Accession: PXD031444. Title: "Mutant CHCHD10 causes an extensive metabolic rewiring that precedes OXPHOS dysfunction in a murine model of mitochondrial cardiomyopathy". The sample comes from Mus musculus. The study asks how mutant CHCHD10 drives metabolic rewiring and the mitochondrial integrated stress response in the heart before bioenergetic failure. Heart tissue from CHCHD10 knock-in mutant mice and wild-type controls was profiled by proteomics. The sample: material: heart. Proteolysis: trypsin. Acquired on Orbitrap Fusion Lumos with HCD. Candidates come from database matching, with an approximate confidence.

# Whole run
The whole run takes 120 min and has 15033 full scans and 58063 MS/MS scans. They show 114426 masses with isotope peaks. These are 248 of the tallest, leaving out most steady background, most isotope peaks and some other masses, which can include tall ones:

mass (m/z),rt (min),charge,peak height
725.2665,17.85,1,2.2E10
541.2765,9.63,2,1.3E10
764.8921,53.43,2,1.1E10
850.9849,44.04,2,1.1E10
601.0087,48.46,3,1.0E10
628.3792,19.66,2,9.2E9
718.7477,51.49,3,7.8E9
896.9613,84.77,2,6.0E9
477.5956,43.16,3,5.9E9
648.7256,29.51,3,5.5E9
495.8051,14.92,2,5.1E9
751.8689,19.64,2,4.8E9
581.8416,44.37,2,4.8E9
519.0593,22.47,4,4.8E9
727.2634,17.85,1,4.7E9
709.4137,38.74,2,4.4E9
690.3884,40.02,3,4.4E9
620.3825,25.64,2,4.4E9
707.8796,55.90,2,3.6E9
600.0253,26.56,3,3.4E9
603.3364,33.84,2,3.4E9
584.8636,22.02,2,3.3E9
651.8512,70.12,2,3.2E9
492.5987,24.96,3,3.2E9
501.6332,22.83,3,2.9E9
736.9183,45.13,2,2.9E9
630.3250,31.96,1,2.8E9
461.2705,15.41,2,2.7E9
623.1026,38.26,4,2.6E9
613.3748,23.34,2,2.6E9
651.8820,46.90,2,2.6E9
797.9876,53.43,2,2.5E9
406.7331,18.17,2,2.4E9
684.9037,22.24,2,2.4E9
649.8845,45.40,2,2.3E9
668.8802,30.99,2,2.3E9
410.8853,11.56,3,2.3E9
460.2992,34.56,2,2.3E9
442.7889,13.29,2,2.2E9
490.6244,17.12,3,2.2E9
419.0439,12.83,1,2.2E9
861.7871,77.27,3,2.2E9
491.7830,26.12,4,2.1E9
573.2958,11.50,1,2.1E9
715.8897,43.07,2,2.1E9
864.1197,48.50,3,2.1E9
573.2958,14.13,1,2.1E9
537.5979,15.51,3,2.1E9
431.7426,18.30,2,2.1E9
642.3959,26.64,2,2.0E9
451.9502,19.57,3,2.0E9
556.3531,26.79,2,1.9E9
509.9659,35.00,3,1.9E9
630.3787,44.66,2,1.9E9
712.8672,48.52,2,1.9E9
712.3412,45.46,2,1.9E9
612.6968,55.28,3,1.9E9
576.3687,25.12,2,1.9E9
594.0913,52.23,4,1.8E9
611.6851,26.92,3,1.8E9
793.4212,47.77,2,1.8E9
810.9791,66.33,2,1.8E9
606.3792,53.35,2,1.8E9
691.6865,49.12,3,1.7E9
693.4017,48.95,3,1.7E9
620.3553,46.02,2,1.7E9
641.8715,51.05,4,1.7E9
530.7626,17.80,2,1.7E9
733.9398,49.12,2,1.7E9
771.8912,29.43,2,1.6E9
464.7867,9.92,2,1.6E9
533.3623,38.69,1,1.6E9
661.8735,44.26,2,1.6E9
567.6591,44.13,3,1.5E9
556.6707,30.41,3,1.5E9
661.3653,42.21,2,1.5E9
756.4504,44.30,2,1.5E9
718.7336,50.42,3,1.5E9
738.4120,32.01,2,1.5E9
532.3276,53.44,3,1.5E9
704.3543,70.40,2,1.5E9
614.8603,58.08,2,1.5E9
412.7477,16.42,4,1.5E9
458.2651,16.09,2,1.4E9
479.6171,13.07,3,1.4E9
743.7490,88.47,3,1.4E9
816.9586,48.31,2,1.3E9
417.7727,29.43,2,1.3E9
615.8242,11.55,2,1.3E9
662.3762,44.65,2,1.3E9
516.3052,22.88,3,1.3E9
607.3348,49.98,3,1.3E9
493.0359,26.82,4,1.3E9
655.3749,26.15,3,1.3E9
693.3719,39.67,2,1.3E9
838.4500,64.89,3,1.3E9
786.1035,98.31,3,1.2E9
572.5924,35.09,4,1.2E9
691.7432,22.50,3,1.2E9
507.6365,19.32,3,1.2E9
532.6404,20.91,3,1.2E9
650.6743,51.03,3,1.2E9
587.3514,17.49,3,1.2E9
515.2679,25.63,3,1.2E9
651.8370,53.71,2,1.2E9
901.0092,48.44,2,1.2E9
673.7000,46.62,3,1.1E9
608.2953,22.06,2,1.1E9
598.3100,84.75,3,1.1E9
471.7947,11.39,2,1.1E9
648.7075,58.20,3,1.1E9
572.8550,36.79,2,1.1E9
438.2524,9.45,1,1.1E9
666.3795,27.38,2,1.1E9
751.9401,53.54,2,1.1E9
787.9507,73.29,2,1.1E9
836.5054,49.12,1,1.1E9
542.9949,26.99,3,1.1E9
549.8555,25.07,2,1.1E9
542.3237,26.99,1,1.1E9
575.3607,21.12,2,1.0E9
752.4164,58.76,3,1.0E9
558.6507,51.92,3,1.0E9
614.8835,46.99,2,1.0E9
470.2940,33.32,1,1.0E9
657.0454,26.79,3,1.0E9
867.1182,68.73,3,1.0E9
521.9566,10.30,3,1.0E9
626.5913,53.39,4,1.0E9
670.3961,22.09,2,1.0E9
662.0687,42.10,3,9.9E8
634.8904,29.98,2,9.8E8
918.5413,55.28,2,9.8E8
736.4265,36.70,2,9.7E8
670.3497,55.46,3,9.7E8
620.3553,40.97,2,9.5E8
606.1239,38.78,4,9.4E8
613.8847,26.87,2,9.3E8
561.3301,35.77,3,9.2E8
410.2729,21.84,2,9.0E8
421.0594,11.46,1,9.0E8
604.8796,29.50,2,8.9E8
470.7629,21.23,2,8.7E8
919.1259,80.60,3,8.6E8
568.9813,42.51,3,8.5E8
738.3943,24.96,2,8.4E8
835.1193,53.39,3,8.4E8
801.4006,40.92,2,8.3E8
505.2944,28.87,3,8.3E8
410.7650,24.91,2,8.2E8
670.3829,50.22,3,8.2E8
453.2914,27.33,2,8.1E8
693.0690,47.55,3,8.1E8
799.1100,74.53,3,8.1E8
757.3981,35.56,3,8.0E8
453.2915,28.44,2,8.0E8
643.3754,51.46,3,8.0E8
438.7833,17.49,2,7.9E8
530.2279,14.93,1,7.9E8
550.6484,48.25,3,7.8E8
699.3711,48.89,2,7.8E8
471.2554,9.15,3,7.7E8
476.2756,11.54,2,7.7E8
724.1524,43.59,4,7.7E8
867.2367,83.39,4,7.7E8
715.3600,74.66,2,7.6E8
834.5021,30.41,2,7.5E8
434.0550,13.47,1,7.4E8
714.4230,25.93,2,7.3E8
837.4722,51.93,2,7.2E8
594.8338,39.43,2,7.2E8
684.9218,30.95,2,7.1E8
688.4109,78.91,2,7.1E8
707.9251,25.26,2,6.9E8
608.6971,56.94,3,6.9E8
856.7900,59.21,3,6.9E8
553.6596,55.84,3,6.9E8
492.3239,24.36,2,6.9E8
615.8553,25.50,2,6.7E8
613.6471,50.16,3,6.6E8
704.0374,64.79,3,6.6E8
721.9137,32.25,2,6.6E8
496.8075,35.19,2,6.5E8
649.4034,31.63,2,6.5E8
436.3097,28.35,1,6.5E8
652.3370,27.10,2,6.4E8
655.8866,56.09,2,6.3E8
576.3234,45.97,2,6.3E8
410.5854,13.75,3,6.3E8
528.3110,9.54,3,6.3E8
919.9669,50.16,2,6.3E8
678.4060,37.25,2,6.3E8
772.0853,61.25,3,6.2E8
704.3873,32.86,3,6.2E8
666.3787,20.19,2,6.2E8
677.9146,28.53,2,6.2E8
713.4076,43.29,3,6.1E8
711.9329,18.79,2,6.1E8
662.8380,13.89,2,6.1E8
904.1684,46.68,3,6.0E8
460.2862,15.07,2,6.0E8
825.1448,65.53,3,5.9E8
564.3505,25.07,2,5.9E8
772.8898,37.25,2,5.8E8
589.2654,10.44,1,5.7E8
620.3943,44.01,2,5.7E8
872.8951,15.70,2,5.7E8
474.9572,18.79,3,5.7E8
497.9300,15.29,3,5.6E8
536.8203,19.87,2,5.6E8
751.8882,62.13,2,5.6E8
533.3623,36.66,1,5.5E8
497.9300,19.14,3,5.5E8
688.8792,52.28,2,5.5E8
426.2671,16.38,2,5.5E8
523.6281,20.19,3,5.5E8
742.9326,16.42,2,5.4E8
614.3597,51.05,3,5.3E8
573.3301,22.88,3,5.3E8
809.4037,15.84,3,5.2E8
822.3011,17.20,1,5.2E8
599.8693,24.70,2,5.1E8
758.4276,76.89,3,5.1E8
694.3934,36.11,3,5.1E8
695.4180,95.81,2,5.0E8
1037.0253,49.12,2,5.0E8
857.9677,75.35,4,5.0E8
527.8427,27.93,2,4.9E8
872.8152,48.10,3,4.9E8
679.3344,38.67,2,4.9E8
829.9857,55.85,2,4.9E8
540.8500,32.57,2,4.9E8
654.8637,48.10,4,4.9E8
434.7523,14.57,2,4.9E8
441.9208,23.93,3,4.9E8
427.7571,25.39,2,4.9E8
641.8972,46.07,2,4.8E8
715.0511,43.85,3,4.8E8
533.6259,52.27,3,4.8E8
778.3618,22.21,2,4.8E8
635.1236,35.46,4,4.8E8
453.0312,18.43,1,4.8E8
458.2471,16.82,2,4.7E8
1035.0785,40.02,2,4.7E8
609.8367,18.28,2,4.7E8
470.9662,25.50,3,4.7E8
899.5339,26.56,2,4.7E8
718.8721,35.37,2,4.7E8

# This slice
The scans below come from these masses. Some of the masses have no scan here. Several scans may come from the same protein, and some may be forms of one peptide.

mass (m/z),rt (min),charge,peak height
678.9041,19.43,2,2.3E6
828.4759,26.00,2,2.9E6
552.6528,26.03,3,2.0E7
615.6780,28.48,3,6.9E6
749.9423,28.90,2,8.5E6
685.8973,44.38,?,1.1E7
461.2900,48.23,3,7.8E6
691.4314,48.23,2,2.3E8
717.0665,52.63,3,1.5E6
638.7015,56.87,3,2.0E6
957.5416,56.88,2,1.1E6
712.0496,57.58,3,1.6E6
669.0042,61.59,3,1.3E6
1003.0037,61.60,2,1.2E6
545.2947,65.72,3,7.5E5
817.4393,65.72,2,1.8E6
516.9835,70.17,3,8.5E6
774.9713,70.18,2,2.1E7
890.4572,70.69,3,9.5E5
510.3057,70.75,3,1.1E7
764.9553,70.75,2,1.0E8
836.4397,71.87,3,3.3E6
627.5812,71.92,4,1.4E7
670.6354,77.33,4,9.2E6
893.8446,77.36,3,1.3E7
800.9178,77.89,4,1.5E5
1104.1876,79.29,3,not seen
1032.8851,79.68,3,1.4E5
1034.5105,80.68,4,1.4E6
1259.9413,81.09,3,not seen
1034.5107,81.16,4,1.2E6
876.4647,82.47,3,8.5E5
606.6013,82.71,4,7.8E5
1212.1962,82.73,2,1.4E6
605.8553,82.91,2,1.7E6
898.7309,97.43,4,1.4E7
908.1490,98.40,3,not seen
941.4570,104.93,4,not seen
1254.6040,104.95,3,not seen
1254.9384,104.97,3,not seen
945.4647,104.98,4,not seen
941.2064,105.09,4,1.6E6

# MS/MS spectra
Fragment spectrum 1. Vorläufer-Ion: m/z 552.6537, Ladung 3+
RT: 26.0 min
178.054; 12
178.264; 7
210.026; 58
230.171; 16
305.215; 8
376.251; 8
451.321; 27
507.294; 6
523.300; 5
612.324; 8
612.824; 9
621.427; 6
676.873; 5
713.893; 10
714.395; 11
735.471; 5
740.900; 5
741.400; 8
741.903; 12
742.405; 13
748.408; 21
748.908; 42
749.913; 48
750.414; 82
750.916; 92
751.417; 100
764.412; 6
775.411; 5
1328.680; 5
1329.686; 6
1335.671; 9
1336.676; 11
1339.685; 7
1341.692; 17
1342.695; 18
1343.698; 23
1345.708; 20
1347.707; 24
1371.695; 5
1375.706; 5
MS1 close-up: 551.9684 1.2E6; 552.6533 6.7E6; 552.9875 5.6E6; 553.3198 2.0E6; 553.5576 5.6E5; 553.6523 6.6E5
Fragment matches:
y1 +K(+304.21) 451.321
y3 +GL 621.427
y4 +N 735.471
b1 +(+304.21)-A 376.251
b2 +M 507.294
b4-NH3 775.411
intact tag 305.215
Possible peptides: {"(+304.21)-AMREENGLK(+304.21)": "90%"}

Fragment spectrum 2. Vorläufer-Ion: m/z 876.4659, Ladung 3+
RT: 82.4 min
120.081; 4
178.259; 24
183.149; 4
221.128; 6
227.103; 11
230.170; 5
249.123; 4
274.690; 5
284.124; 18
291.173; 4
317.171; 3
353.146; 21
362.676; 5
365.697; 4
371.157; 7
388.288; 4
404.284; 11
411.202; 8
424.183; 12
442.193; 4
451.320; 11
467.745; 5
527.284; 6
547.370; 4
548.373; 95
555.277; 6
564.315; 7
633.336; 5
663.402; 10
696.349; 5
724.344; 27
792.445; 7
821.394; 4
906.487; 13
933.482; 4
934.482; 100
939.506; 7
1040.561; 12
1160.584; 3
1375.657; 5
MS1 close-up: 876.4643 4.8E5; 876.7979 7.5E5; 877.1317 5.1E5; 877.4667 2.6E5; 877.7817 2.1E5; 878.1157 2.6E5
Fragment matches:
y1 +K(+304.21) 451.320
y2 +P 548.373
y2++ 274.690
y3 +D 663.402
y4 +E 792.445
y5 +F 939.506
y6 +T 1040.561
b1 +(+304.21)-V 404.284
b2 +C(+57.02) 564.315
b3 +C(+57.02) 724.344
b4 +P 821.394
b5 +L 934.482
b7 +PE 1160.584
b10 +GSA 1375.657
a3 696.349
a5 906.487
int TF-CO 221.128
int PE 227.103
int TF 249.123
int PEG 284.124
int PEGS 371.157
int PEGSA 442.193
int PEGSAL 555.277
imm. F 120.081
Possible peptides: {"(+304.21)-VC(+57.02)C(+57.02)PLPEGSALVTFEDPK(+304.21)": "99%"}

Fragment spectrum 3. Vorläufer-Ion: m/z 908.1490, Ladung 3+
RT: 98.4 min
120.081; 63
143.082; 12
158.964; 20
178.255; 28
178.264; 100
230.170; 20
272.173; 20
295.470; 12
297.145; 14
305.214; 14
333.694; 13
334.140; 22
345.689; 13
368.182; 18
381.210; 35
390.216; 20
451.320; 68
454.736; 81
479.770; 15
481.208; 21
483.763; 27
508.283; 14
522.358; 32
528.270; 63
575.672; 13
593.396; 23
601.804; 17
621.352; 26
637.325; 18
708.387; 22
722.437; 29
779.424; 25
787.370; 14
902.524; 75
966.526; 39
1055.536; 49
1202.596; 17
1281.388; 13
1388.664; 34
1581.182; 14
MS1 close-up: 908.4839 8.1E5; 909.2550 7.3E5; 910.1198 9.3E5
Fragment matches:
y1 +K(+304.21) 451.320
y2 +A 522.358
y3 +A 593.396
y4 +E 722.437
y6 +PM(+15.99) 966.526
y6++ 483.763
b4 621.352
b5 +S 708.387
b6 +A 779.424
b8 +EF 1055.536
b9 +F 1202.596
b11 +AD 1388.664
y6-CH4SO 902.524
int FAD 334.140
int FFAD 481.208
imm. F 120.081
intact tag 305.214
Possible peptides: {"(+304.21)-ASSASAEFFADIALAPM(+15.99)EAAK(+304.21)": "85%", "(+304.21)-ASSASAEFFADIALAP(+15.99)MEAAK(+304.21)": "10%"}
The site of the modification is ambiguous.

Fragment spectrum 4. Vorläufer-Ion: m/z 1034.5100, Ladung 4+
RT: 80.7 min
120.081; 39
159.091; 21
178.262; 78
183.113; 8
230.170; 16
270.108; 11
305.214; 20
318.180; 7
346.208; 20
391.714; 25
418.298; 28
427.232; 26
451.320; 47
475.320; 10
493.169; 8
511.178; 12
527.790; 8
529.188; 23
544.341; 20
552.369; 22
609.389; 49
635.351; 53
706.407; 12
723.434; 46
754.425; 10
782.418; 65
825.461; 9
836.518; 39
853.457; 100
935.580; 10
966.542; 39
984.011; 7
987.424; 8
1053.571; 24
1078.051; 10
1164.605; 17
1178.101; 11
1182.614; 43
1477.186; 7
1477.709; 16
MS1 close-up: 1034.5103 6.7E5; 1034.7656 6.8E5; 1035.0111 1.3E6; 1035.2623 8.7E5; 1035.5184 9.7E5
Fragment matches:
y1 +K(+304.21) 451.320
y2 +T 552.369
y3 +G 609.389
y4 +N 723.434
y5 +L 836.518
y6 +V 935.580
y15++ 984.011
y17++ +ST 1078.051
b1 +(+304.21)-I 418.298
b2 +G 475.320
b3 +C(+57.02) 635.351
b4 +F 782.418
b5 +A 853.457
b6 +L 966.542
b7 +S 1053.571
b8 +E 1182.614
y4-NH3 706.407
b8-H2O 1164.605
a4 754.425
a5 825.461
int PGN(+0.98) 270.108
int PGN(+0.98)GSD 529.188
imm. F 120.081
imm. W 159.091
intact tag 305.214
Possible peptides: {"(+304.21)-IGC(+57.02)FALSEPGN(+0.98)GSDAGAASTTAREEGDSWVLNGTK(+304.21)": "40%"}

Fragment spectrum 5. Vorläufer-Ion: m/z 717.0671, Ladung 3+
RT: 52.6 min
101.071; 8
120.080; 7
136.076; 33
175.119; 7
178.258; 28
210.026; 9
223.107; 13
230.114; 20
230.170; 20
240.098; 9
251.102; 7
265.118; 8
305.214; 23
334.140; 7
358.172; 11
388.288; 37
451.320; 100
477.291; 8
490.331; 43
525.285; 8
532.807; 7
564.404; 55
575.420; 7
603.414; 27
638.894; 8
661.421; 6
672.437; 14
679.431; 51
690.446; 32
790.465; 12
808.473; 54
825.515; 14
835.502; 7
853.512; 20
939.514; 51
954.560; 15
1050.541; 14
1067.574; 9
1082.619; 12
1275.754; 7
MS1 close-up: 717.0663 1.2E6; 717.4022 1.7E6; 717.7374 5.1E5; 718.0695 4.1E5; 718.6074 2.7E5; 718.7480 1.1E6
Fragment matches:
y1 +K(+304.21) 451.320
y4 +FVQ 825.515
y5 +E 954.560
y6 +Q 1082.619
b7 1067.574
y3-NH3 661.421
y6-H2O++ 532.807
b7-NH3 1050.541
imm. Q 101.071
imm. F 120.080
imm. Y 136.076
intact tag 305.214
Possible peptides: {"(+304.21)-ADLQTAYQEFVQK(+304.21)": "50%"}

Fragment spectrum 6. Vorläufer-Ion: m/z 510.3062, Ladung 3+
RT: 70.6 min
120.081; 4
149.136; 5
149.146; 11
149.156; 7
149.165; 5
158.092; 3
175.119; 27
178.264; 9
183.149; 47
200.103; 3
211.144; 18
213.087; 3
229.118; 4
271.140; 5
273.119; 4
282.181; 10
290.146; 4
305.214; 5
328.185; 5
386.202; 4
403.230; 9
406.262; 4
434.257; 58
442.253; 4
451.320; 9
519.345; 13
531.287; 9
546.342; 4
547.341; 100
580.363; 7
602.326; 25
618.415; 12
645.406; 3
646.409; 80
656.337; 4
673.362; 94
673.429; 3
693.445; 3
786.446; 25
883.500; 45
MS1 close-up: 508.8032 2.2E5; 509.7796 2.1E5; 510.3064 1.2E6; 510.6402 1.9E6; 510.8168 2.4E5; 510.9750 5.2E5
Fragment matches:
y1 +R 175.119
y2 +D 290.146
y3 +L 403.230
y4 +Q 531.287
y5 +A 602.326
y6 +A 673.362
y7 +I 786.446
y8 +P 883.500
y8++ 442.253
b1 +(+304.21)-E 434.257
b2 +L 547.341
b3 +V 646.409
y1-NH3 158.092
y2-NH3 273.119
y3-NH3 386.202
y6-NH3 656.337
a1 406.262
a2 519.345
a3 618.415
int PI-CO 183.149
int AQ 200.103
int PI 211.144
int LD 229.118
int AAQ 271.140
int PIA 282.181
intact tag 305.214
Possible peptides: {"(+304.21)-ELVPIAAQLDR": "99%"}

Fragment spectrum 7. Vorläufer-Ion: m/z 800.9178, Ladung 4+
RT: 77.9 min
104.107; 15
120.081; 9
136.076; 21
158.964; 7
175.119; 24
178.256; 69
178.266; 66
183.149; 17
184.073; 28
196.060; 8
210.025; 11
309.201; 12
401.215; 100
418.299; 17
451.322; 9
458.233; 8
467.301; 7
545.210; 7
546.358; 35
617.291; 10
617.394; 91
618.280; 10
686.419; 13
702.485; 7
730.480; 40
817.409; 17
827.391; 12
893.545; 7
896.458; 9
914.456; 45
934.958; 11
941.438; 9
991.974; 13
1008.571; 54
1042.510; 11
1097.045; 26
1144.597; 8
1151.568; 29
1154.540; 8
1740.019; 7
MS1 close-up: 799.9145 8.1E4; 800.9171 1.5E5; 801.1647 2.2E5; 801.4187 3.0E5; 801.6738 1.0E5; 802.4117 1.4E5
Fragment matches:
y1 +R 175.119
y3 +PE 401.215
y5 +TD 617.291
y7 +SL 817.409
y8 +P 914.456
y9 +Q 1042.510
y16++ 934.958
y17++ +N 991.974
y19++ +PI 1097.045
b1 +(+304.21)-L 418.299
b2 +Q 546.358
b3 +A 617.394
b4 +L 730.480
b5 +Y 893.545
b6 +D 1008.571
y8-H2O 896.458
a4 702.485
imm. Y 136.076
Possible peptides: {"(+304.21)-LQALYDPINPDRETLDQPSLTDPER": "50%", "(+304.21)-IQALYDPINPDRETLDQPSLTDPER": "50%"}
These differ only by I and L, which have the same mass.

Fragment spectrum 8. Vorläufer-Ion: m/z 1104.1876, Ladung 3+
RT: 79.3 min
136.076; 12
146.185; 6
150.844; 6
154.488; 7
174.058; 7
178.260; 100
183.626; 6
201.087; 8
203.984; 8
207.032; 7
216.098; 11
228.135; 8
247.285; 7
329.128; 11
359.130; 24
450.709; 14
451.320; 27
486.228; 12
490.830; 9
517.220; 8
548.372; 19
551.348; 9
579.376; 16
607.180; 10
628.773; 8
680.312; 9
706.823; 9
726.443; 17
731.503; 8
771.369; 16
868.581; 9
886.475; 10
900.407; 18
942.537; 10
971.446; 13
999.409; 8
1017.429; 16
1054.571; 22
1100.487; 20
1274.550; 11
Fragment matches:
y1 +K(+304.21) 451.320
y2 +Q 579.376
y3 +F 726.443
y4 +C(+57.02) 886.475
y6 +PA 1054.571
b4 771.369
b5 +E 900.407
b6 +A 971.446
b7 +E 1100.487
b9 +SS 1274.550
int C(+57.02)PA 329.128
imm. Y 136.076
Possible peptides: {"(+304.21)-GDYMEAESSYSQALQMC(+57.02)PAC(+57.02)FQK(+304.21) via the M+1 peak": "85%"}

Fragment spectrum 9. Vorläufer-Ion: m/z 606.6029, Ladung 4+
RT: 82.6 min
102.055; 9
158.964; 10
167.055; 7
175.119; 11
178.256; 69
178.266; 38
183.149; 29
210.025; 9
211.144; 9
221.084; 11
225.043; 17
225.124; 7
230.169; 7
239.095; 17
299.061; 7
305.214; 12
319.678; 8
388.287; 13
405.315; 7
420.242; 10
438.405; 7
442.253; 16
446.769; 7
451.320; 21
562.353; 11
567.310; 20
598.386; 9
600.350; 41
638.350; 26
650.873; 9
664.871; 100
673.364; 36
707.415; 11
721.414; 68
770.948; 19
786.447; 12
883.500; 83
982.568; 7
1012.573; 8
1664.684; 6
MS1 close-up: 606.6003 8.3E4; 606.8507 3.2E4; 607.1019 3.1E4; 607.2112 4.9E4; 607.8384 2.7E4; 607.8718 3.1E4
Relative to scan 6, this peptide measures about 894.49 Da heavier. The peaks in common include scan 6's y1, y6, y7, y8 and y8++.
Fragment matches:
y1 +R 175.119
y6 673.364
y7 +I 786.447
y8 +P 883.500
y8++ 442.253
y9 +V 982.568
b1 +(+304.21)-D 420.242
b2 +F 567.310
b3 +A 638.350
b5++ +EK(+304.21) 600.350
b6++ +E 664.871
b7++ +L 721.414
b8++ +V 770.948
int PI-CO 183.149
int PI 211.144
int EK(+304.21) 562.353
imm. E 102.055
intact tag 305.214
Possible peptides: {"(+304.21)-DFAEK(+304.21)ELVPIAAQLDR": "99%"}

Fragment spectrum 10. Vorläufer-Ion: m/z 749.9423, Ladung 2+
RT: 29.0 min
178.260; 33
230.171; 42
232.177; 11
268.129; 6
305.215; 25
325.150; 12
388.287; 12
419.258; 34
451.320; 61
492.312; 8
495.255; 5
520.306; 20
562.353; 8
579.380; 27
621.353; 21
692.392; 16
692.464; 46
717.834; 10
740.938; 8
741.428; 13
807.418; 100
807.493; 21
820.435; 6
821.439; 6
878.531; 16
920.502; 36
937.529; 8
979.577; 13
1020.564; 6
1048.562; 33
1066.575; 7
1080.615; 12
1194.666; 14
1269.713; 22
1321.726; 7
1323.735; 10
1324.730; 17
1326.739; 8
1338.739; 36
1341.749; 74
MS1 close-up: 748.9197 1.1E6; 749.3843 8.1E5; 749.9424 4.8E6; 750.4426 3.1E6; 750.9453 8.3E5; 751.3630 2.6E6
Fragment matches:
y1 +K(+304.21) 451.320
y2 +Q 579.380
y3 +L 692.464
y4 +D 807.493
y5 +A 878.531
y6 +T 979.577
y7 +T 1080.615
b1 +(+304.21)-N 419.258
b2 +T 520.306
b3 +T 621.353
b4 +A 692.392
b5 +D 807.418
b6 +L 920.502
b7 +Q 1048.562
y2-NH3 562.353
a2 492.312
a7 1020.564
precursor-H2O++ 740.938
precursor-NH3++ 741.428
intact tag 305.215
Possible peptides: {"(+304.21)-NTTADLQK(+304.21)": "99%"}

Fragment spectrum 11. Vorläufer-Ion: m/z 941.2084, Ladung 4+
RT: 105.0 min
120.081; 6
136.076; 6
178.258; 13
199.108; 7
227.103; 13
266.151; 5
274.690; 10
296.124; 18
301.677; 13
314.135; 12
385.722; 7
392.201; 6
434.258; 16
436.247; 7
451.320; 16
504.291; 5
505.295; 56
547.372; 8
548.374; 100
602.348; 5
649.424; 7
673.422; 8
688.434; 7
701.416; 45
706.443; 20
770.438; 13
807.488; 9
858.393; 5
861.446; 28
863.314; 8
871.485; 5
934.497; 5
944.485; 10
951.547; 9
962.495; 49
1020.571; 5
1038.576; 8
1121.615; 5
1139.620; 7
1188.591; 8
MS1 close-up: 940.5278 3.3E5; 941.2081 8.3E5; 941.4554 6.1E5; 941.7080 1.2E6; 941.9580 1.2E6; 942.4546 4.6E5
Fragment matches:
y1 +K(+304.21) 451.320
y2 +P 548.374
y2++ 274.690
y3 +T 649.424
y4 +G 706.443
y5 +T 807.488
y7 +GS 951.547
y8 +S 1038.576
y9 +T 1139.620
b1 +(+304.21)-E 434.258
b2 +A 505.295
b3 +P 602.348
b4 +V 701.416
b5 +C(+57.02) 861.446
b6 +T 962.495
b8 +PE 1188.591
y4-H2O 688.434
y8-H2O 1020.571
y9-H2O 1121.615
b6-H2O 944.485
a4 673.422
a6 934.497
int TP 199.108
int PE 227.103
int PES-H2O 296.124
int PES 314.135
int MLF 392.201
imm. F 120.081
imm. Y 136.076
Possible peptides: {"(+304.21)-EAPVC(+57.02)TPESMSSEDMLFMLYTSGSTGTPK(+304.21)": "99%"}

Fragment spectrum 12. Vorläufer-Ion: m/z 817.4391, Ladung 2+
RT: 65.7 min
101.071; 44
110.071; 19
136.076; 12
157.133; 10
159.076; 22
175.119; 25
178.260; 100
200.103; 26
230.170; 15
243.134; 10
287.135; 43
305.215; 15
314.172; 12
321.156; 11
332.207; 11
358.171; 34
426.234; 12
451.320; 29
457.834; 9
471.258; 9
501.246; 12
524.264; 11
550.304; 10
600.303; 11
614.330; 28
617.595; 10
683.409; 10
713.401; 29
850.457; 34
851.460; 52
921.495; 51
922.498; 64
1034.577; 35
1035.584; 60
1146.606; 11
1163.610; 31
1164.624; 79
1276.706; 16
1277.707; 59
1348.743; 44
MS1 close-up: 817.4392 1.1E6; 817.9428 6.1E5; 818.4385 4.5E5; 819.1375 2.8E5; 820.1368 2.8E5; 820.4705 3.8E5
Fragment matches:
y1 +R 175.119
y3 +YY 501.246
y4 +L 614.330
y5 +V 713.401
y6 +H 850.457
y8 +LA 1034.577
y9 +E 1163.610
y10 +L 1276.706
b2 +SA 159.076
b3 +Q 287.135
b4 +A 358.171
b5 +L 471.258
b6 +E 600.303
y2-NH3 321.156
int ALE 314.172
imm. Q 101.071
imm. H 110.071
imm. Y 136.076
Possible peptides: {"SAQALELAHVLYYR": "99%"}

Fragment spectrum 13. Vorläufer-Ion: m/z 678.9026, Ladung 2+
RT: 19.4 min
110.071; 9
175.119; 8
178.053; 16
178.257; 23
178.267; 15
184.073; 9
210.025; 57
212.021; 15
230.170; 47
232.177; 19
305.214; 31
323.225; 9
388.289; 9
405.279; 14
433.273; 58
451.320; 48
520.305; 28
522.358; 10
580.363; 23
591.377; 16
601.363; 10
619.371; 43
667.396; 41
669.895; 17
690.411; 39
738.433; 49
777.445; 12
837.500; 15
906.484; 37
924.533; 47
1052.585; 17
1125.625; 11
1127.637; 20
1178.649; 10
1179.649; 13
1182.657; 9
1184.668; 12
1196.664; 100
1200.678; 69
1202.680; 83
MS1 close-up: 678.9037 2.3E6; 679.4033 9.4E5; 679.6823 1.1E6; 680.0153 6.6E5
Fragment matches:
y1 +K(+304.21) 451.320
y2 +E 580.363
y3 +S 667.396
y4 +A 738.433
y5 +V 837.500
y6 +S 924.533
b1 +(+304.21)-Q 433.273
b2 +S 520.305
b3 +V 619.371
b4 +A 690.411
b5 +S 777.445
b6 +E 906.484
b3-H2O 601.363
a1 405.279
a3 591.377
precursor-H2O++ 669.895
intact tag 305.214
Possible peptides: {"(+304.21)-QSVASEK(+304.21)": "99%"}

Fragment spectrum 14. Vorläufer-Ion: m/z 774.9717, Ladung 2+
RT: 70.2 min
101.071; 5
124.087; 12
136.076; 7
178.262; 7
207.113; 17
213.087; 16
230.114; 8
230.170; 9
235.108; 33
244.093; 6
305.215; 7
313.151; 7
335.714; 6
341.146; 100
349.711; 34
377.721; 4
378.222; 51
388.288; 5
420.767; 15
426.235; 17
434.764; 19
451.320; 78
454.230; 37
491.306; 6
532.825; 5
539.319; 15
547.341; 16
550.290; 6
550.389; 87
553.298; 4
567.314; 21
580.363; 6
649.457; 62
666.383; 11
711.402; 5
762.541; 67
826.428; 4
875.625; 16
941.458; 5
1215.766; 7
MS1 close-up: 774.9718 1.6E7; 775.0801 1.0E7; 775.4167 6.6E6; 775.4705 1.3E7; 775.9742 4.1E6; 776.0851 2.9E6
Fragment matches:
y1 +K(+304.21) 451.320
y2 +V 550.389
y3 +V 649.457
y4 +L 762.541
y5 +I 875.625
y8 +PDQ 1215.766
b2 +YA 235.108
a2 207.113
int PD 213.087
int DQ 244.093
int PDQ 341.146
int PDQI 454.230
int PDQIL 567.314
int PDQILV 666.383
imm. Q 101.071
imm. Y 136.076
intact tag 305.215
Possible peptides: {"YAVPDQILVVK(+304.21)": "99%"}

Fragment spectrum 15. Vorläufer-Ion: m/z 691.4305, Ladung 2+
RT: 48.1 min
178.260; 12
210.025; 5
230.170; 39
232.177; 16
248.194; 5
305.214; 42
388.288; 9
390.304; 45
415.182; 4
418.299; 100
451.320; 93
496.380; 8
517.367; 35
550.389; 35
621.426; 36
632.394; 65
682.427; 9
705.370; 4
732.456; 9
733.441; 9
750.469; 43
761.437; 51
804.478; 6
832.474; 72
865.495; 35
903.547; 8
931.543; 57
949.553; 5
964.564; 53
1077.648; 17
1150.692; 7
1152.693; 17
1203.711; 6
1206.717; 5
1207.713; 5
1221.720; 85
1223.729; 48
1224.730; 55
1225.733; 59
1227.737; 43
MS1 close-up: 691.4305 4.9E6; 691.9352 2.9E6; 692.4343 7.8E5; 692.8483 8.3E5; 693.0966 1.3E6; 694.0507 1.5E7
Fragment matches:
y1 +K(+304.21) 451.320
y2 +V 550.389
y3 +A 621.426
y4 +E 750.469
y5 +D 865.495
y6 +V 964.564
b1 +(+304.21)-I 418.299
b2 +V 517.367
b3 +D 632.394
b4 +E 761.437
b5 +A 832.474
b6 +V 931.543
y4-H2O 732.456
y4-NH3 733.441
a1 390.304
a5 804.478
a6 903.547
precursor-H2O++ 682.427
int VDEA 415.182
intact tag 305.214
Possible peptides: {"(+304.21)-IVDEAVK(+304.21)": "99%"}

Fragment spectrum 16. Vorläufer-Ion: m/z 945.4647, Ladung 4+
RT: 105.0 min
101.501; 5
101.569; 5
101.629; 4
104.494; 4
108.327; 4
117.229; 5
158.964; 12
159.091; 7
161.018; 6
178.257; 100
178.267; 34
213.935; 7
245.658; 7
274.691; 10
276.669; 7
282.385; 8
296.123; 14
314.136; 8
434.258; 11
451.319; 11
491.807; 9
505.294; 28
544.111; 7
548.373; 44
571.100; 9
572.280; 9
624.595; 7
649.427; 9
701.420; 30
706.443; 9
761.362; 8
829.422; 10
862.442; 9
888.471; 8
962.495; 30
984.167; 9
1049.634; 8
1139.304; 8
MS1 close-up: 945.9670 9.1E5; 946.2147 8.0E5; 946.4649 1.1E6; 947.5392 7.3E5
Fragment matches:
y1 +K(+304.21) 451.319
y2 +P 548.373
y2++ 274.691
y3 +T 649.427
y4 +G 706.443
b1 +(+304.21)-E 434.258
b2 +A 505.294
b4 +PV 701.420
b6 +C(+57.02)T 962.495
int PES-H2O 296.123
int PES 314.136
Possible peptides: {"(+304.21)-EAPVC(+57.02)TPESM(+15.99)SSEDMLFMLYTSGSTGTPK(+304.21) via the M+1 peak": "30%", "(+304.21)-EAPVC(+57.02)TPESMSSEDMLFM(+15.99)LYTSGSTGTPK(+304.21) via the M+1 peak": "25%", "(+304.21)-EAPVC(+57.02)TPESMSSEDM(+15.99)LFMLYTSGSTGTPK(+304.21) via the M+1 peak": "25%", "(+304.21)-EAPVC(+57.02)TP(+15.99)ESMSSEDMLFMLYTSGSTGTPK(+304.21) via the M+1 peak": "5%"}
The site of the modification is ambiguous.

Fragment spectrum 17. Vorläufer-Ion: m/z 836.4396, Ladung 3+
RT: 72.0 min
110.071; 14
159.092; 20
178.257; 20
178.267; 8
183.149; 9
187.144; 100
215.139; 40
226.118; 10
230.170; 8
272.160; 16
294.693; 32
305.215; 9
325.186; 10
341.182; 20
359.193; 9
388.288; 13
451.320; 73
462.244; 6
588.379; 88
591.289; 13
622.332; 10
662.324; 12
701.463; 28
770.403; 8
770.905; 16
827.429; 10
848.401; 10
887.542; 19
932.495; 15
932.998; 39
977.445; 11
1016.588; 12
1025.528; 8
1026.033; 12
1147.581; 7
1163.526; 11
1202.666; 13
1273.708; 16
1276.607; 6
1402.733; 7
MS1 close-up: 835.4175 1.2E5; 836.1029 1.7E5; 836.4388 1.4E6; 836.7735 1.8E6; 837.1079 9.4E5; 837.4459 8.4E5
Fragment matches:
y1 +K(+304.21) 451.320
y2 +H 588.379
y2++ 294.693
y3 +L 701.463
y4 +W 887.542
y5 +E 1016.588
y6 +W 1202.666
y7 +A 1273.708
y8 +E 1402.733
y9++ +H 770.403
y10++ +N 827.429
y12++ +PI 932.495
y14++ +GE 1025.528
b2 +TL 215.139
b3 +G 272.160
b4 +S 359.193
b4-H2O 341.182
a2 187.144
int PIN 325.186
int PINH 462.244
int PINHE 591.289
int PINHEA 662.324
imm. H 110.071
imm. W 159.092
intact tag 305.215
y14++ 13C 1026.033
Possible peptides: {"TLGSVGEPINHEAWEWLHK(+304.21)": "99%"}

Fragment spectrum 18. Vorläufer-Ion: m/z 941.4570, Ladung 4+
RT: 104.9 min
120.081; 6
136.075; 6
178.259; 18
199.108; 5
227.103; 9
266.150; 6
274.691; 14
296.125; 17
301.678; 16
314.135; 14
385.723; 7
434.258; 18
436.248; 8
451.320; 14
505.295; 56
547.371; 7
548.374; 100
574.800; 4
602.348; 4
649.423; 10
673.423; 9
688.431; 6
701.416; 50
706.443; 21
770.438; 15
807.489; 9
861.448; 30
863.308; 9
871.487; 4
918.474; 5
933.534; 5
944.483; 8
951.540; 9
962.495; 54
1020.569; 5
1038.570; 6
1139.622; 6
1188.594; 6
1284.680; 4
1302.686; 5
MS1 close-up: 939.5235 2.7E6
Fragment matches:
y1 +K(+304.21) 451.320
y2 +P 548.374
y2++ 274.691
y3 +T 649.423
y4 +G 706.443
y5 +T 807.489
y7 +GS 951.540
y8 +S 1038.570
y9 +T 1139.622
y10 +Y 1302.686
b1 +(+304.21)-E 434.258
b2 +A 505.295
b3 +P 602.348
b4 +V 701.416
b5 +C(+57.02) 861.448
b6 +T 962.495
b8 +PE 1188.594
y4-H2O 688.431
y7-H2O 933.534
y8-H2O 1020.569
y10-H2O 1284.680
b6-H2O 944.483
a4 673.423
int TP 199.108
int PE 227.103
int PES-H2O 296.125
int PES 314.135
imm. F 120.081
imm. Y 136.075
Possible peptides: {"(+304.21)-EAPVC(+57.02)TPESMSSEDMLFMLYTSGSTGTPK(+304.21) via the M+1 peak": "99%"}

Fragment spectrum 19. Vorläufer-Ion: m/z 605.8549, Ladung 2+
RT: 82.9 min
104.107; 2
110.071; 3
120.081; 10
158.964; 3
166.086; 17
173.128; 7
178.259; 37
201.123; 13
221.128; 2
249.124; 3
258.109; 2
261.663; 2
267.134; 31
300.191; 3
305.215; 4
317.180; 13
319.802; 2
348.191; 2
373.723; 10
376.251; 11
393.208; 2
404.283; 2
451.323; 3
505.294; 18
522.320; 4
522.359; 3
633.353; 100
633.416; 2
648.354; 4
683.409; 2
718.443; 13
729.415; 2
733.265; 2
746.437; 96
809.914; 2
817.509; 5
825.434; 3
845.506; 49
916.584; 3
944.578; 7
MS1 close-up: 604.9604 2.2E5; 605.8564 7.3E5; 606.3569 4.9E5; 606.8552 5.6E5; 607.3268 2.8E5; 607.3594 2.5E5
Fragment matches:
y1 +F 166.086
y2 +T 267.134
b1 +(+304.21)-A 376.251
b2 +E 505.294
b3 +Q 633.353
b4 +L 746.437
b5 +V 845.506
b6 +V 944.578
y2-H2O 249.124
y3-H2O 348.191
b4-NH3 729.415
a4 718.443
a5 817.509
a6 916.584
int VT-CO 173.128
int VT 201.123
int EQ 258.109
int VVT 300.191
imm. F 120.081
intact tag 305.215
Possible peptides: {"(+304.21)-AEQLVVTF": "99%"}

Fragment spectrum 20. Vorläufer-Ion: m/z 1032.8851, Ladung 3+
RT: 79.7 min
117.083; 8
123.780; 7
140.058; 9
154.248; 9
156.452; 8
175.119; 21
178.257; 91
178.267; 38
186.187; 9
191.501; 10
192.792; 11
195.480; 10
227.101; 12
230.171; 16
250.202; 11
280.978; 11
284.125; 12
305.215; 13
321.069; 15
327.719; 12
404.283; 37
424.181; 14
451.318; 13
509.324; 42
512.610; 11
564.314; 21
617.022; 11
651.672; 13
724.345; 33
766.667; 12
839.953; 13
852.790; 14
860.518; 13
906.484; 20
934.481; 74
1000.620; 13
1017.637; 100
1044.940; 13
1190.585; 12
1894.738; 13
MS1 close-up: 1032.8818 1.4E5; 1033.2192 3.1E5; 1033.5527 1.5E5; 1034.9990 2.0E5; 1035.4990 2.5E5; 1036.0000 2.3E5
Compared with scan 2, the neutral mass is about 469.26 Da heavier. The peaks in common include scan 2's b1, b2, b3 and b5. Moved by the same mass, divided by the ion's charge: that scan's y2 to 1017.637 (y6 here), y2++ to 509.324 (y6++ here).
Fragment matches:
y1 +R 175.119
y6 1017.637
y6++ 509.324
b1 +(+304.21)-V 404.283
b2 +C(+57.02) 564.314
b3 +C(+57.02) 724.345
b5 +PL 934.481
y6-NH3 1000.620
a5 906.484
int PE 227.101
int PEG 284.125
int C(+57.02)C(+57.02) 321.069
intact tag 305.215
Possible peptides: {"(+304.21)-VC(+57.02)C(+57.02)PLPEGSALVTFEDPK(+304.21)VVDR": "90%"}

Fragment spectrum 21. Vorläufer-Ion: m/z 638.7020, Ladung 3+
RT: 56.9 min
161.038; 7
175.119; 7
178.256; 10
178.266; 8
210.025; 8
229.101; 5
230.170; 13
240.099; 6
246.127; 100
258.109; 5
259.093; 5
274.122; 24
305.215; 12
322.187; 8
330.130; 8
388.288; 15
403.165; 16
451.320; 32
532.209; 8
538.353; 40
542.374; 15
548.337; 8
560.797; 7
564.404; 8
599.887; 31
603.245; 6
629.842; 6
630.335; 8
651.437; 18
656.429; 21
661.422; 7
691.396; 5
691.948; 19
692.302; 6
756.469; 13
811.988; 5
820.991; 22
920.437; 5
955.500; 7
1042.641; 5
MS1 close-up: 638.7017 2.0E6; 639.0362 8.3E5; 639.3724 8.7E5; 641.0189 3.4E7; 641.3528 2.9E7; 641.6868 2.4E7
Fragment matches:
y1 +K(+304.21) 451.320
y2 +S 538.353
y3 +L 651.437
y4++ +K(+304.21) 542.374
y5++ +D 599.887
y6++ +I 656.429
y7++ +A 691.948
y8++ +E 756.469
y9++ +E 820.991
b2 +C(+57.02)I 274.122
b3 +E 403.165
b4 +E 532.209
b5 +A 603.245
y9-H2O++ 811.988
a2 246.127
int EE 259.093
int EEA 330.130
int DK(+304.21) 548.337
int IDK(+304.21) 661.422
intact tag 305.215
Possible peptides: {"C(+57.02)IEEAIDK(+304.21)LSK(+304.21)": "99%"}

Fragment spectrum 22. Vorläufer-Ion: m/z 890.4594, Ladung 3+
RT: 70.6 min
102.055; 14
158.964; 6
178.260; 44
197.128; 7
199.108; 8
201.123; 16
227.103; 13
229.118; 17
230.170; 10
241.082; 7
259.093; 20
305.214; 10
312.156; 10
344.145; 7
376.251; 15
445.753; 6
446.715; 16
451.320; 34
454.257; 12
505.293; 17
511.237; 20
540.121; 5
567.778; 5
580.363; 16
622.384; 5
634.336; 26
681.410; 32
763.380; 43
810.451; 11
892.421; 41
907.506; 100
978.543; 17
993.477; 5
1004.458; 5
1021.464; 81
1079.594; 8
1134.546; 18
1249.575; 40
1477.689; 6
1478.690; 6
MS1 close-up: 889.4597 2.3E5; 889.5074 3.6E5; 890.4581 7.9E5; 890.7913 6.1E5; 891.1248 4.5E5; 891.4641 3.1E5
Fragment matches:
y1 +K(+304.21) 451.320
y2 +E 580.363
y3 +T 681.410
y4 +E 810.451
y5 +P 907.506
y5++ 454.257
y6 +A 978.543
y7 +T 1079.594
b1 +(+304.21)-A 376.251
b2 +E 505.293
b3 +E 634.336
b4 +E 763.380
b5 +E 892.421
b6 +E 1021.464
b7 +I 1134.546
b8 +D 1249.575
b10 +ID 1477.689
int PE-CO 199.108
int ID-CO 201.123
int PE 227.103
int ID 229.118
int EE-H2O 241.082
int EE 259.093
int DID 344.145
imm. E 102.055
intact tag 305.214
b10 13C 1478.690
Possible peptides: {"(+304.21)-AEEEEEIDIDLTAPETEK(+304.21)": "99%"}

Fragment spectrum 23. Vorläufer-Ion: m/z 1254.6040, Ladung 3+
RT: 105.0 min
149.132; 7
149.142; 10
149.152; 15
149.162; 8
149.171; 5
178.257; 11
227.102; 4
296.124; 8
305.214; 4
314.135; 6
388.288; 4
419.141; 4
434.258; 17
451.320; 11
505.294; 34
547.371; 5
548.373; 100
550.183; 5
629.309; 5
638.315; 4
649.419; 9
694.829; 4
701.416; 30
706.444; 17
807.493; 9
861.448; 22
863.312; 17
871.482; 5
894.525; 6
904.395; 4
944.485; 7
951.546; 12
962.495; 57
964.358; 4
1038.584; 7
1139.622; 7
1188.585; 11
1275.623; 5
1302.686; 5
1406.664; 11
The same neutral mass as scan 11, in a different charge state and at about the same time. Recurring here: scan 11's y1, y2, y3, y4, y5, y7, y8 and y9.
Fragment matches:
y1 +K(+304.21) 451.320
y2 +P 548.373
y3 +T 649.419
y4 +G 706.444
y5 +T 807.493
y6 +S 894.525
y7 +G 951.546
y8 +S 1038.584
y9 +T 1139.622
y10 +Y 1302.686
b1 +(+304.21)-E 434.258
b2 +A 505.294
b4 +PV 701.416
b5 +C(+57.02) 861.448
b6 +T 962.495
b8 +PE 1188.585
b9 +S 1275.623
b10 +M 1406.664
b6-H2O 944.485
int PE 227.102
int PES-H2O 296.124
int PES 314.135
int SSED 419.141
intact tag 305.214
Possible peptides: {"(+304.21)-EAPVC(+57.02)TPESMSSEDMLFMLYTSGSTGTPK(+304.21)": "99%"}

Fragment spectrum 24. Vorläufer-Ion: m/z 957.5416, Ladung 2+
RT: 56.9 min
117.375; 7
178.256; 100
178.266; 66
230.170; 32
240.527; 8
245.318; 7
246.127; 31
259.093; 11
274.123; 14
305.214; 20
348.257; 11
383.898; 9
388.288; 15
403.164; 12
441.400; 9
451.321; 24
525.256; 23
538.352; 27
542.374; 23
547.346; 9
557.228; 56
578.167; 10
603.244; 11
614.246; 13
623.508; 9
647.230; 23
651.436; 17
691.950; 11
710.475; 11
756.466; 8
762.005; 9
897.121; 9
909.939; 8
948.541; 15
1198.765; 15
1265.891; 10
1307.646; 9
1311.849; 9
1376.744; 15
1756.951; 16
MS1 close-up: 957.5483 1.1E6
Same neutral mass as scan 21, in a different charge state and at about the same time. The peaks in common include scan 21's b2, b3, b5, y1, y2, y3, y7++ and y8++.
Fragment matches:
y1 +K(+304.21) 451.321
y2 +S 538.352
y3 +L 651.436
y5 +DK(+304.21) 1198.765
y6 +I 1311.849
y7++ +A 691.950
y8++ +E 756.466
b2 +C(+57.02)I 274.123
b3 +E 403.164
b5 +EA 603.244
b9 1376.744
a2 246.127
precursor-H2O++ 948.541
intact tag 305.214
Possible peptides: {"C(+57.02)IEEAIDK(+304.21)LSK(+304.21)": "90%"}

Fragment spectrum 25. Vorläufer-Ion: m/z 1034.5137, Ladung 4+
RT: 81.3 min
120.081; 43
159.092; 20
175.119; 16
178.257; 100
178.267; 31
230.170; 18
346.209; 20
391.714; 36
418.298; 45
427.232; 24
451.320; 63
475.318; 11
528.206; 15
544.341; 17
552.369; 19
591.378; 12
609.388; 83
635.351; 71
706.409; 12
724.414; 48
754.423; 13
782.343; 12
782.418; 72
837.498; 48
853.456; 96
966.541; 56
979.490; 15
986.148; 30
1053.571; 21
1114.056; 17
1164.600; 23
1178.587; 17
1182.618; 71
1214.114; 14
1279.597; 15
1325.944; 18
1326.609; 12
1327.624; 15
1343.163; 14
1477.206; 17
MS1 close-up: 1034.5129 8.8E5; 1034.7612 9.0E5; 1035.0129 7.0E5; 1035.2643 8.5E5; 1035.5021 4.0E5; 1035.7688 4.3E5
Fragment matches:
y1 +K(+304.21) 451.320
y2 +T 552.369
y3 +G 609.388
y4 +N(+0.98) 724.414
y5 +L 837.498
y18++ 1114.056
y27++ 1477.206
b1 +(+304.21)-I 418.298
b2 +G 475.318
b3 +C(+57.02) 635.351
b4 +F 782.418
b5 +A 853.456
b6 +L 966.541
b7 +S 1053.571
b8 +E 1182.618
y3-H2O 591.378
y4-H2O 706.409
b8-H2O 1164.600
a4 754.423
int PGNGSD 528.206
imm. F 120.081
imm. W 159.092
Possible peptides: {"(+304.21)-IGC(+57.02)FALSEPGNGSDAGAASTTAREEGDSWVLN(+0.98)GTK(+304.21)": "90%"}

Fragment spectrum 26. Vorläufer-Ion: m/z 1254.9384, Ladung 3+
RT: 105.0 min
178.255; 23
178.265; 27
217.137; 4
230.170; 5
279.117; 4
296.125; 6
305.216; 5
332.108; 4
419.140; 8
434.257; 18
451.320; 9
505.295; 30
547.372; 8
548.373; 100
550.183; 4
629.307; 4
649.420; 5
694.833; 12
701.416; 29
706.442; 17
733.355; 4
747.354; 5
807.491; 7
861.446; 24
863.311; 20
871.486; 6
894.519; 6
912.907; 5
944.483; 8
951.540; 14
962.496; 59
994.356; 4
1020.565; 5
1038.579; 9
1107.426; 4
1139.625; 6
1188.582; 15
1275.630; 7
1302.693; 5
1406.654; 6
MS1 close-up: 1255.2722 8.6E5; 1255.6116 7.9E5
Fragment matches:
y1 +K(+304.21) 451.320
y2 +P 548.373
y3 +T 649.420
y4 +G 706.442
y5 +T 807.491
y6 +S 894.519
y7 +G 951.540
y8 +S 1038.579
y9 +T 1139.625
y10 +Y 1302.693
b1 +(+304.21)-E 434.257
b2 +A 505.295
b4 +PV 701.416
b5 +C(+57.02) 861.446
b6 +T 962.496
b8 +PE 1188.582
b9 +S 1275.630
b10 +M 1406.654
y8-H2O 1020.565
b6-H2O 944.483
int FM 279.117
int SED 332.108
int SSED 419.140
intact tag 305.216
Possible peptides: {"(+304.21)-EAPVC(+57.02)TPESMSSEDMLFMLYTSGSTGTPK(+304.21) via the M+1 peak": "99%"}

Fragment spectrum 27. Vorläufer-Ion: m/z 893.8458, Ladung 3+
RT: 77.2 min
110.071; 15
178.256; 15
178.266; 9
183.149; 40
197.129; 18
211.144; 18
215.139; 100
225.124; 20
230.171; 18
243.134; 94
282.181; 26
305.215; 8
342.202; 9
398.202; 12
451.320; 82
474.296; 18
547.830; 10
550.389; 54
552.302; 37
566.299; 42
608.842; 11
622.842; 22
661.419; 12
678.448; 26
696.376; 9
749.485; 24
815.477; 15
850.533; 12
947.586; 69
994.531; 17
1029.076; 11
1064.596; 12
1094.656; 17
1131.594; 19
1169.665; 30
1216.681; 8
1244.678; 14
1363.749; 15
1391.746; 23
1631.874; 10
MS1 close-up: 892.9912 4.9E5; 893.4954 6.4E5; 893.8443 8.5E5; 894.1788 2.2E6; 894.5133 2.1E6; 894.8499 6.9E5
Fragment matches:
y1 +K(+304.21) 451.320
y2 +V 550.389
y3 +Q 678.448
y4 +A 749.485
y5 +T 850.533
y6 +P 947.586
y6++ 474.296
y7 +F 1094.656
y7++ 547.830
y11++ 815.477
y15++ 1029.076
y16++ +A 1064.596
y18++ +PI 1169.665
b2 +EL 243.134
b3 +V 342.202
y3-NH3 661.419
b2-H2O 225.124
a2 215.139
int PI-CO 183.149
int VP 197.129
int PI 211.144
int PIA 282.181
int PTAQ 398.202
imm. H 110.071
intact tag 305.215
Possible peptides: {"ELVPIAAQLDREHLFPTAQVK(+304.21)": "99%"}

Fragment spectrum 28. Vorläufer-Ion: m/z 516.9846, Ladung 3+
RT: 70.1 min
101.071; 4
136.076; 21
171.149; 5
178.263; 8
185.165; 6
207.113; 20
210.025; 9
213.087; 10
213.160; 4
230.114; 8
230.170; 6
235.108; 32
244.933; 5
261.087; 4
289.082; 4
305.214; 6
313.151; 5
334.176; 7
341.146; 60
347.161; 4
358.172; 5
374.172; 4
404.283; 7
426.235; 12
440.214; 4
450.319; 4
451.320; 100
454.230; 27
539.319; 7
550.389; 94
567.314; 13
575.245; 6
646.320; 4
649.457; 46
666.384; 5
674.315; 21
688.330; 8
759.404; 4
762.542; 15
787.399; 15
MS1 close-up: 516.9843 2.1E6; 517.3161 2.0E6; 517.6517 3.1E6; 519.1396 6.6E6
Same neutral mass as scan 14, in a different charge state and at about the same time. The peaks in common include scan 14's b2, y1, y2, y3 and y4.
Fragment matches:
y1 +K(+304.21) 451.320
y2 +V 550.389
y3 +V 649.457
y4 +L 762.542
b2 +YA 235.108
b3 +V 334.176
b6 +PDQ 674.315
b7 +I 787.399
a2 207.113
a6 646.320
a7 759.404
int LV-CO 185.165
int PD 213.087
int LV 213.160
int PDQ 341.146
int VPDQ 440.214
int PDQI 454.230
int PDQIL 567.314
int PDQILV 666.384
imm. Q 101.071
imm. Y 136.076
intact tag 305.214
Possible peptides: {"YAVPDQILVVK(+304.21)": "99%"}

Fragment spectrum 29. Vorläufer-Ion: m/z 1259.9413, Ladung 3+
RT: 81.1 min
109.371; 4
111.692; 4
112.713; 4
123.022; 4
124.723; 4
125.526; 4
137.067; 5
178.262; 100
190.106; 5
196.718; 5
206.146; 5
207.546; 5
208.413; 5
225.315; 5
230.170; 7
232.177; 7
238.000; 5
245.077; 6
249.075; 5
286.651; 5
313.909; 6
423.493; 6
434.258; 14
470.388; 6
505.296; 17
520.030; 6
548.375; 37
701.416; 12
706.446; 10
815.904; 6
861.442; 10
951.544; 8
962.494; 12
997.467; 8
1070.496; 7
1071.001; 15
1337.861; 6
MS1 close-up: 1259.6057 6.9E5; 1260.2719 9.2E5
Fragment matches:
y2 +PK(+304.21) 548.375
y4 +GT 706.446
y7 +GST 951.544
b1 +(+304.21)-E 434.258
b2 +A 505.296
b4 +PV 701.416
b5 +C(+57.02) 861.442
b6 +T 962.494
Possible peptides: {"(+304.21)-EAPVC(+57.02)TPESM(+15.99)SSEDMLFMLYTSGSTGTPK(+304.21)": "30%", "(+304.21)-EAPVC(+57.02)TPESMSSEDMLFM(+15.99)LYTSGSTGTPK(+304.21)": "30%", "(+304.21)-EAPVC(+57.02)TPESMSSEDM(+15.99)LFMLYTSGSTGTPK(+304.21)": "25%"}
The site of the modification is ambiguous.

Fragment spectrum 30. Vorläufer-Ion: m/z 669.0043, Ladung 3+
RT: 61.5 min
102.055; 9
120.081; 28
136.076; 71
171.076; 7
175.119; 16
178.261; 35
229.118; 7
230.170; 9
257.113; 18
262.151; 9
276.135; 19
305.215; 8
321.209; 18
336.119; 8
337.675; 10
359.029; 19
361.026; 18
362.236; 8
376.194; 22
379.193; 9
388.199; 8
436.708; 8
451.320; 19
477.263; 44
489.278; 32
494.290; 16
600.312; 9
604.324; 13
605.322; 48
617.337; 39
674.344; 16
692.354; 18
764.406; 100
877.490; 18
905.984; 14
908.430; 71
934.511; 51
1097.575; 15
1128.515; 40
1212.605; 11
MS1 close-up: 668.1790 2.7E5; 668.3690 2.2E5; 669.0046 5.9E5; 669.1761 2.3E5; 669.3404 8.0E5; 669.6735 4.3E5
Fragment matches:
y1 +R 175.119
y2 +S 262.151
y3 +N 376.194
y4 +I 489.278
y5 +Q 617.337
y6 +F 764.406
y7 +I 877.490
y8 +G 934.511
y9 +Y 1097.575
y10 +D 1212.605
b1 +(+304.21)-G 362.236
b2 +D 477.263
b3 +Q 605.322
b4 +S 692.354
b6 +TD 908.430
b8 +YG 1128.515
y5-NH3 600.312
b4-H2O 674.344
int FQ 276.135
int DYG 336.119
imm. F 120.081
imm. Y 136.076
intact tag 305.215
Possible peptides: {"(+304.21)-GDQSTDYGIFQINSR": "99%"}

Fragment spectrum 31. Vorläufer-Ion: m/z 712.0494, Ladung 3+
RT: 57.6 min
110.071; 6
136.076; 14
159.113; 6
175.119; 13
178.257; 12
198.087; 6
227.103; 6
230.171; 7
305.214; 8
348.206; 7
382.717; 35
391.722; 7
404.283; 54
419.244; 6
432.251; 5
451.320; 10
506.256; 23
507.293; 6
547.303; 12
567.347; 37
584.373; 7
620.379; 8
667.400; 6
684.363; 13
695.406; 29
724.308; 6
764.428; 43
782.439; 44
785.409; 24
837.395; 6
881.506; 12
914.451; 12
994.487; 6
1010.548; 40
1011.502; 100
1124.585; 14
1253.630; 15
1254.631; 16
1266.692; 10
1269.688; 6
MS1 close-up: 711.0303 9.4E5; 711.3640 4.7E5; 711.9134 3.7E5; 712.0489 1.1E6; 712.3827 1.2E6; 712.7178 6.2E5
Fragment matches:
y1 +R 175.119
y3 +ML 419.244
y4 +Q 547.303
y5 +H 684.363
y6 +T 785.409
y7 +E 914.451
y8 +P 1011.502
y8++ 506.256
y9 +L 1124.585
y10 +E 1253.630
b1 +(+304.21)-V 404.283
b2 +Y 567.347
b3 +Q 695.406
b4 +S 782.439
b5 +V 881.506
b6 +E 1010.548
y8-NH3 994.487
b4-H2O 764.428
int PE 227.103
int PETHQM 724.308
imm. H 110.071
imm. Y 136.076
intact tag 305.214
y10 13C 1254.631
Possible peptides: {"(+304.21)-VYQSVELPETHQMLR": "99%"}

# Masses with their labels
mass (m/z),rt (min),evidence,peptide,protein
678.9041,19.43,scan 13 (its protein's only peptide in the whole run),(+304.21)-QSVASEK(+304.21),Arfgef2 (rests on one peptide)
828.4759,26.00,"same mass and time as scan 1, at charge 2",(+304.21)-AMREENGLK(+304.21),Glul
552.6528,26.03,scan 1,(+304.21)-AMREENGLK(+304.21),Glul
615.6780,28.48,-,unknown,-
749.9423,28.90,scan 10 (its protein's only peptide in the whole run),(+304.21)-NTTADLQK(+304.21),Hdgfl3 (rests on one peptide)
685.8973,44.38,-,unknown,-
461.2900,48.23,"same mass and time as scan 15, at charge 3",(+304.21)-IVDEAVK(+304.21),Acss1
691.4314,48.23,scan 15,(+304.21)-IVDEAVK(+304.21),Acss1
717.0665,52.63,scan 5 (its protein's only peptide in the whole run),(+304.21)-ADLQTAYQEFVQK(+304.21) (only a guess),"Mtus1, if the peptide is right (rests on one peptide)"
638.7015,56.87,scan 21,C(+57.02)IEEAIDK(+304.21)LSK(+304.21),Glul
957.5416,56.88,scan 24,C(+57.02)IEEAIDK(+304.21)LSK(+304.21),Glul
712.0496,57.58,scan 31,(+304.21)-VYQSVELPETHQMLR,Acads
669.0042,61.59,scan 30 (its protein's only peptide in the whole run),(+304.21)-GDQSTDYGIFQINSR,Lyz2 (rests on one peptide)
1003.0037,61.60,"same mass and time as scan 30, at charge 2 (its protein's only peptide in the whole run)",(+304.21)-GDQSTDYGIFQINSR,Lyz2 (rests on one peptide)
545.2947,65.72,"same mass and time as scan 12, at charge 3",SAQALELAHVLYYR,Tmem143
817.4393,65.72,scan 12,SAQALELAHVLYYR,Tmem143
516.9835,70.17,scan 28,YAVPDQILVVK(+304.21),Acss1
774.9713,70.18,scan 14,YAVPDQILVVK(+304.21),Acss1
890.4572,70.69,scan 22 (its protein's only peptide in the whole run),(+304.21)-AEEEEEIDIDLTAPETEK(+304.21),Pcp4l1 (rests on one peptide)
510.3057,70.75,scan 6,(+304.21)-ELVPIAAQLDR,Acads
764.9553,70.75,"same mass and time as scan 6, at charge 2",(+304.21)-ELVPIAAQLDR,Acads
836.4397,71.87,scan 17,TLGSVGEPINHEAWEWLHK(+304.21),Acss1
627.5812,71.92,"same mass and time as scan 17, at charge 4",TLGSVGEPINHEAWEWLHK(+304.21),Acss1
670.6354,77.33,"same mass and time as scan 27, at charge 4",ELVPIAAQLDREHLFPTAQVK(+304.21),Acads
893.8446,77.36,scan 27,ELVPIAAQLDREHLFPTAQVK(+304.21),Acads
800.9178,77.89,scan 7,(+304.21)-LQALYDPINPDRETLDQPSLTDPER (I or L uncertain),Tmem143
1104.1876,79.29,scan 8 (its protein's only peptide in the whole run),(+304.21)-GDYMEAESSYSQALQMC(+57.02)PAC(+57.02)FQK(+304.21) via the M+1 peak,Ttc1 (rests on one peptide)
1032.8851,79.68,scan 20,(+304.21)-VC(+57.02)C(+57.02)PLPEGSALVTFEDPK(+304.21)VVDR,Ifi35
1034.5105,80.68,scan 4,(+304.21)-IGC(+57.02)FALSEPGN(+0.98)GSDAGAASTTAREEGDSWVLNGTK(+304.21) (only a guess),"Acads, if the peptide is right"
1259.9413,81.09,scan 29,(+304.21)-EAPVC(+57.02)TPESM(+15.99)SSEDMLFMLYTSGSTGTPK(+304.21) (site uncertain),Acss1
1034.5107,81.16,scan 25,(+304.21)-IGC(+57.02)FALSEPGNGSDAGAASTTAREEGDSWVLN(+0.98)GTK(+304.21),Acads
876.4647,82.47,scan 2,(+304.21)-VC(+57.02)C(+57.02)PLPEGSALVTFEDPK(+304.21),Ifi35
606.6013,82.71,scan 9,(+304.21)-DFAEK(+304.21)ELVPIAAQLDR,Acads
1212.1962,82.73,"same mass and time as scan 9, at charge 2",(+304.21)-DFAEK(+304.21)ELVPIAAQLDR,Acads
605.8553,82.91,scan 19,(+304.21)-AEQLVVTF,Slc25a3
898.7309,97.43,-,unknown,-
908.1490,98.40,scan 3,(+304.21)-ASSASAEFFADIALAPM(+15.99)EAAK(+304.21) (site uncertain),Slc25a3
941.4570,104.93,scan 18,(+304.21)-EAPVC(+57.02)TPESMSSEDMLFMLYTSGSTGTPK(+304.21) via the M+1 peak,Acss1
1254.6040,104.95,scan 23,(+304.21)-EAPVC(+57.02)TPESMSSEDMLFMLYTSGSTGTPK(+304.21),Acss1
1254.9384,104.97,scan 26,(+304.21)-EAPVC(+57.02)TPESMSSEDMLFMLYTSGSTGTPK(+304.21) via the M+1 peak,Acss1
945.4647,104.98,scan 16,(+304.21)-EAPVC(+57.02)TPESM(+15.99)SSEDMLFMLYTSGSTGTPK(+304.21) via the M+1 peak (site uncertain),Acss1
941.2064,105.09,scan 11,(+304.21)-EAPVC(+57.02)TPESMSSEDMLFMLYTSGSTGTPK(+304.21),Acss1

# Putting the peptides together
- Scans 1, 21 and 24: 2 peptides of Glutamine synthetase (Glul, P15105). These scans cover residues 260-279 of its 373 residues.
- Scans 2 and 20: 2 peptides of Interferon-induced 35 kDa protein homolog (Ifi35, Q9D8C4). These scans cover residues 72-93 of its 286 residues.
- Scans 3 and 19: 2 peptides of Solute carrier family 25 member 3 (Slc25a3, Q8VEM8). These scans cover residues 162-182 and 255-262 of its 357 residues.
- Scans 6, 9, 25, 27 and 31: 5 peptides of Short-chain specific acyl-CoA dehydrogenase, mitochondrial (Acads, Q07417). These scans cover residues 28-42, 47-72 and 149-183 of its 412 residues. Scan 4 may belong here too.
- Scans 7 and 12: 2 peptides of Transmembrane protein 143 (Tmem143, Q8VD26). These scans cover residues 119-143 and 329-342 of its 458 residues.
- Scans 11, 14, 15, 16, 17, 18, 23, 26, 28 and 29: 4 peptides of Acetyl-coenzyme A synthetase 2-like, mitochondrial (Acss1, Q99NB1). These scans cover residues 227-233, 267-295, 405-423 and 616-626 of its 682 residues.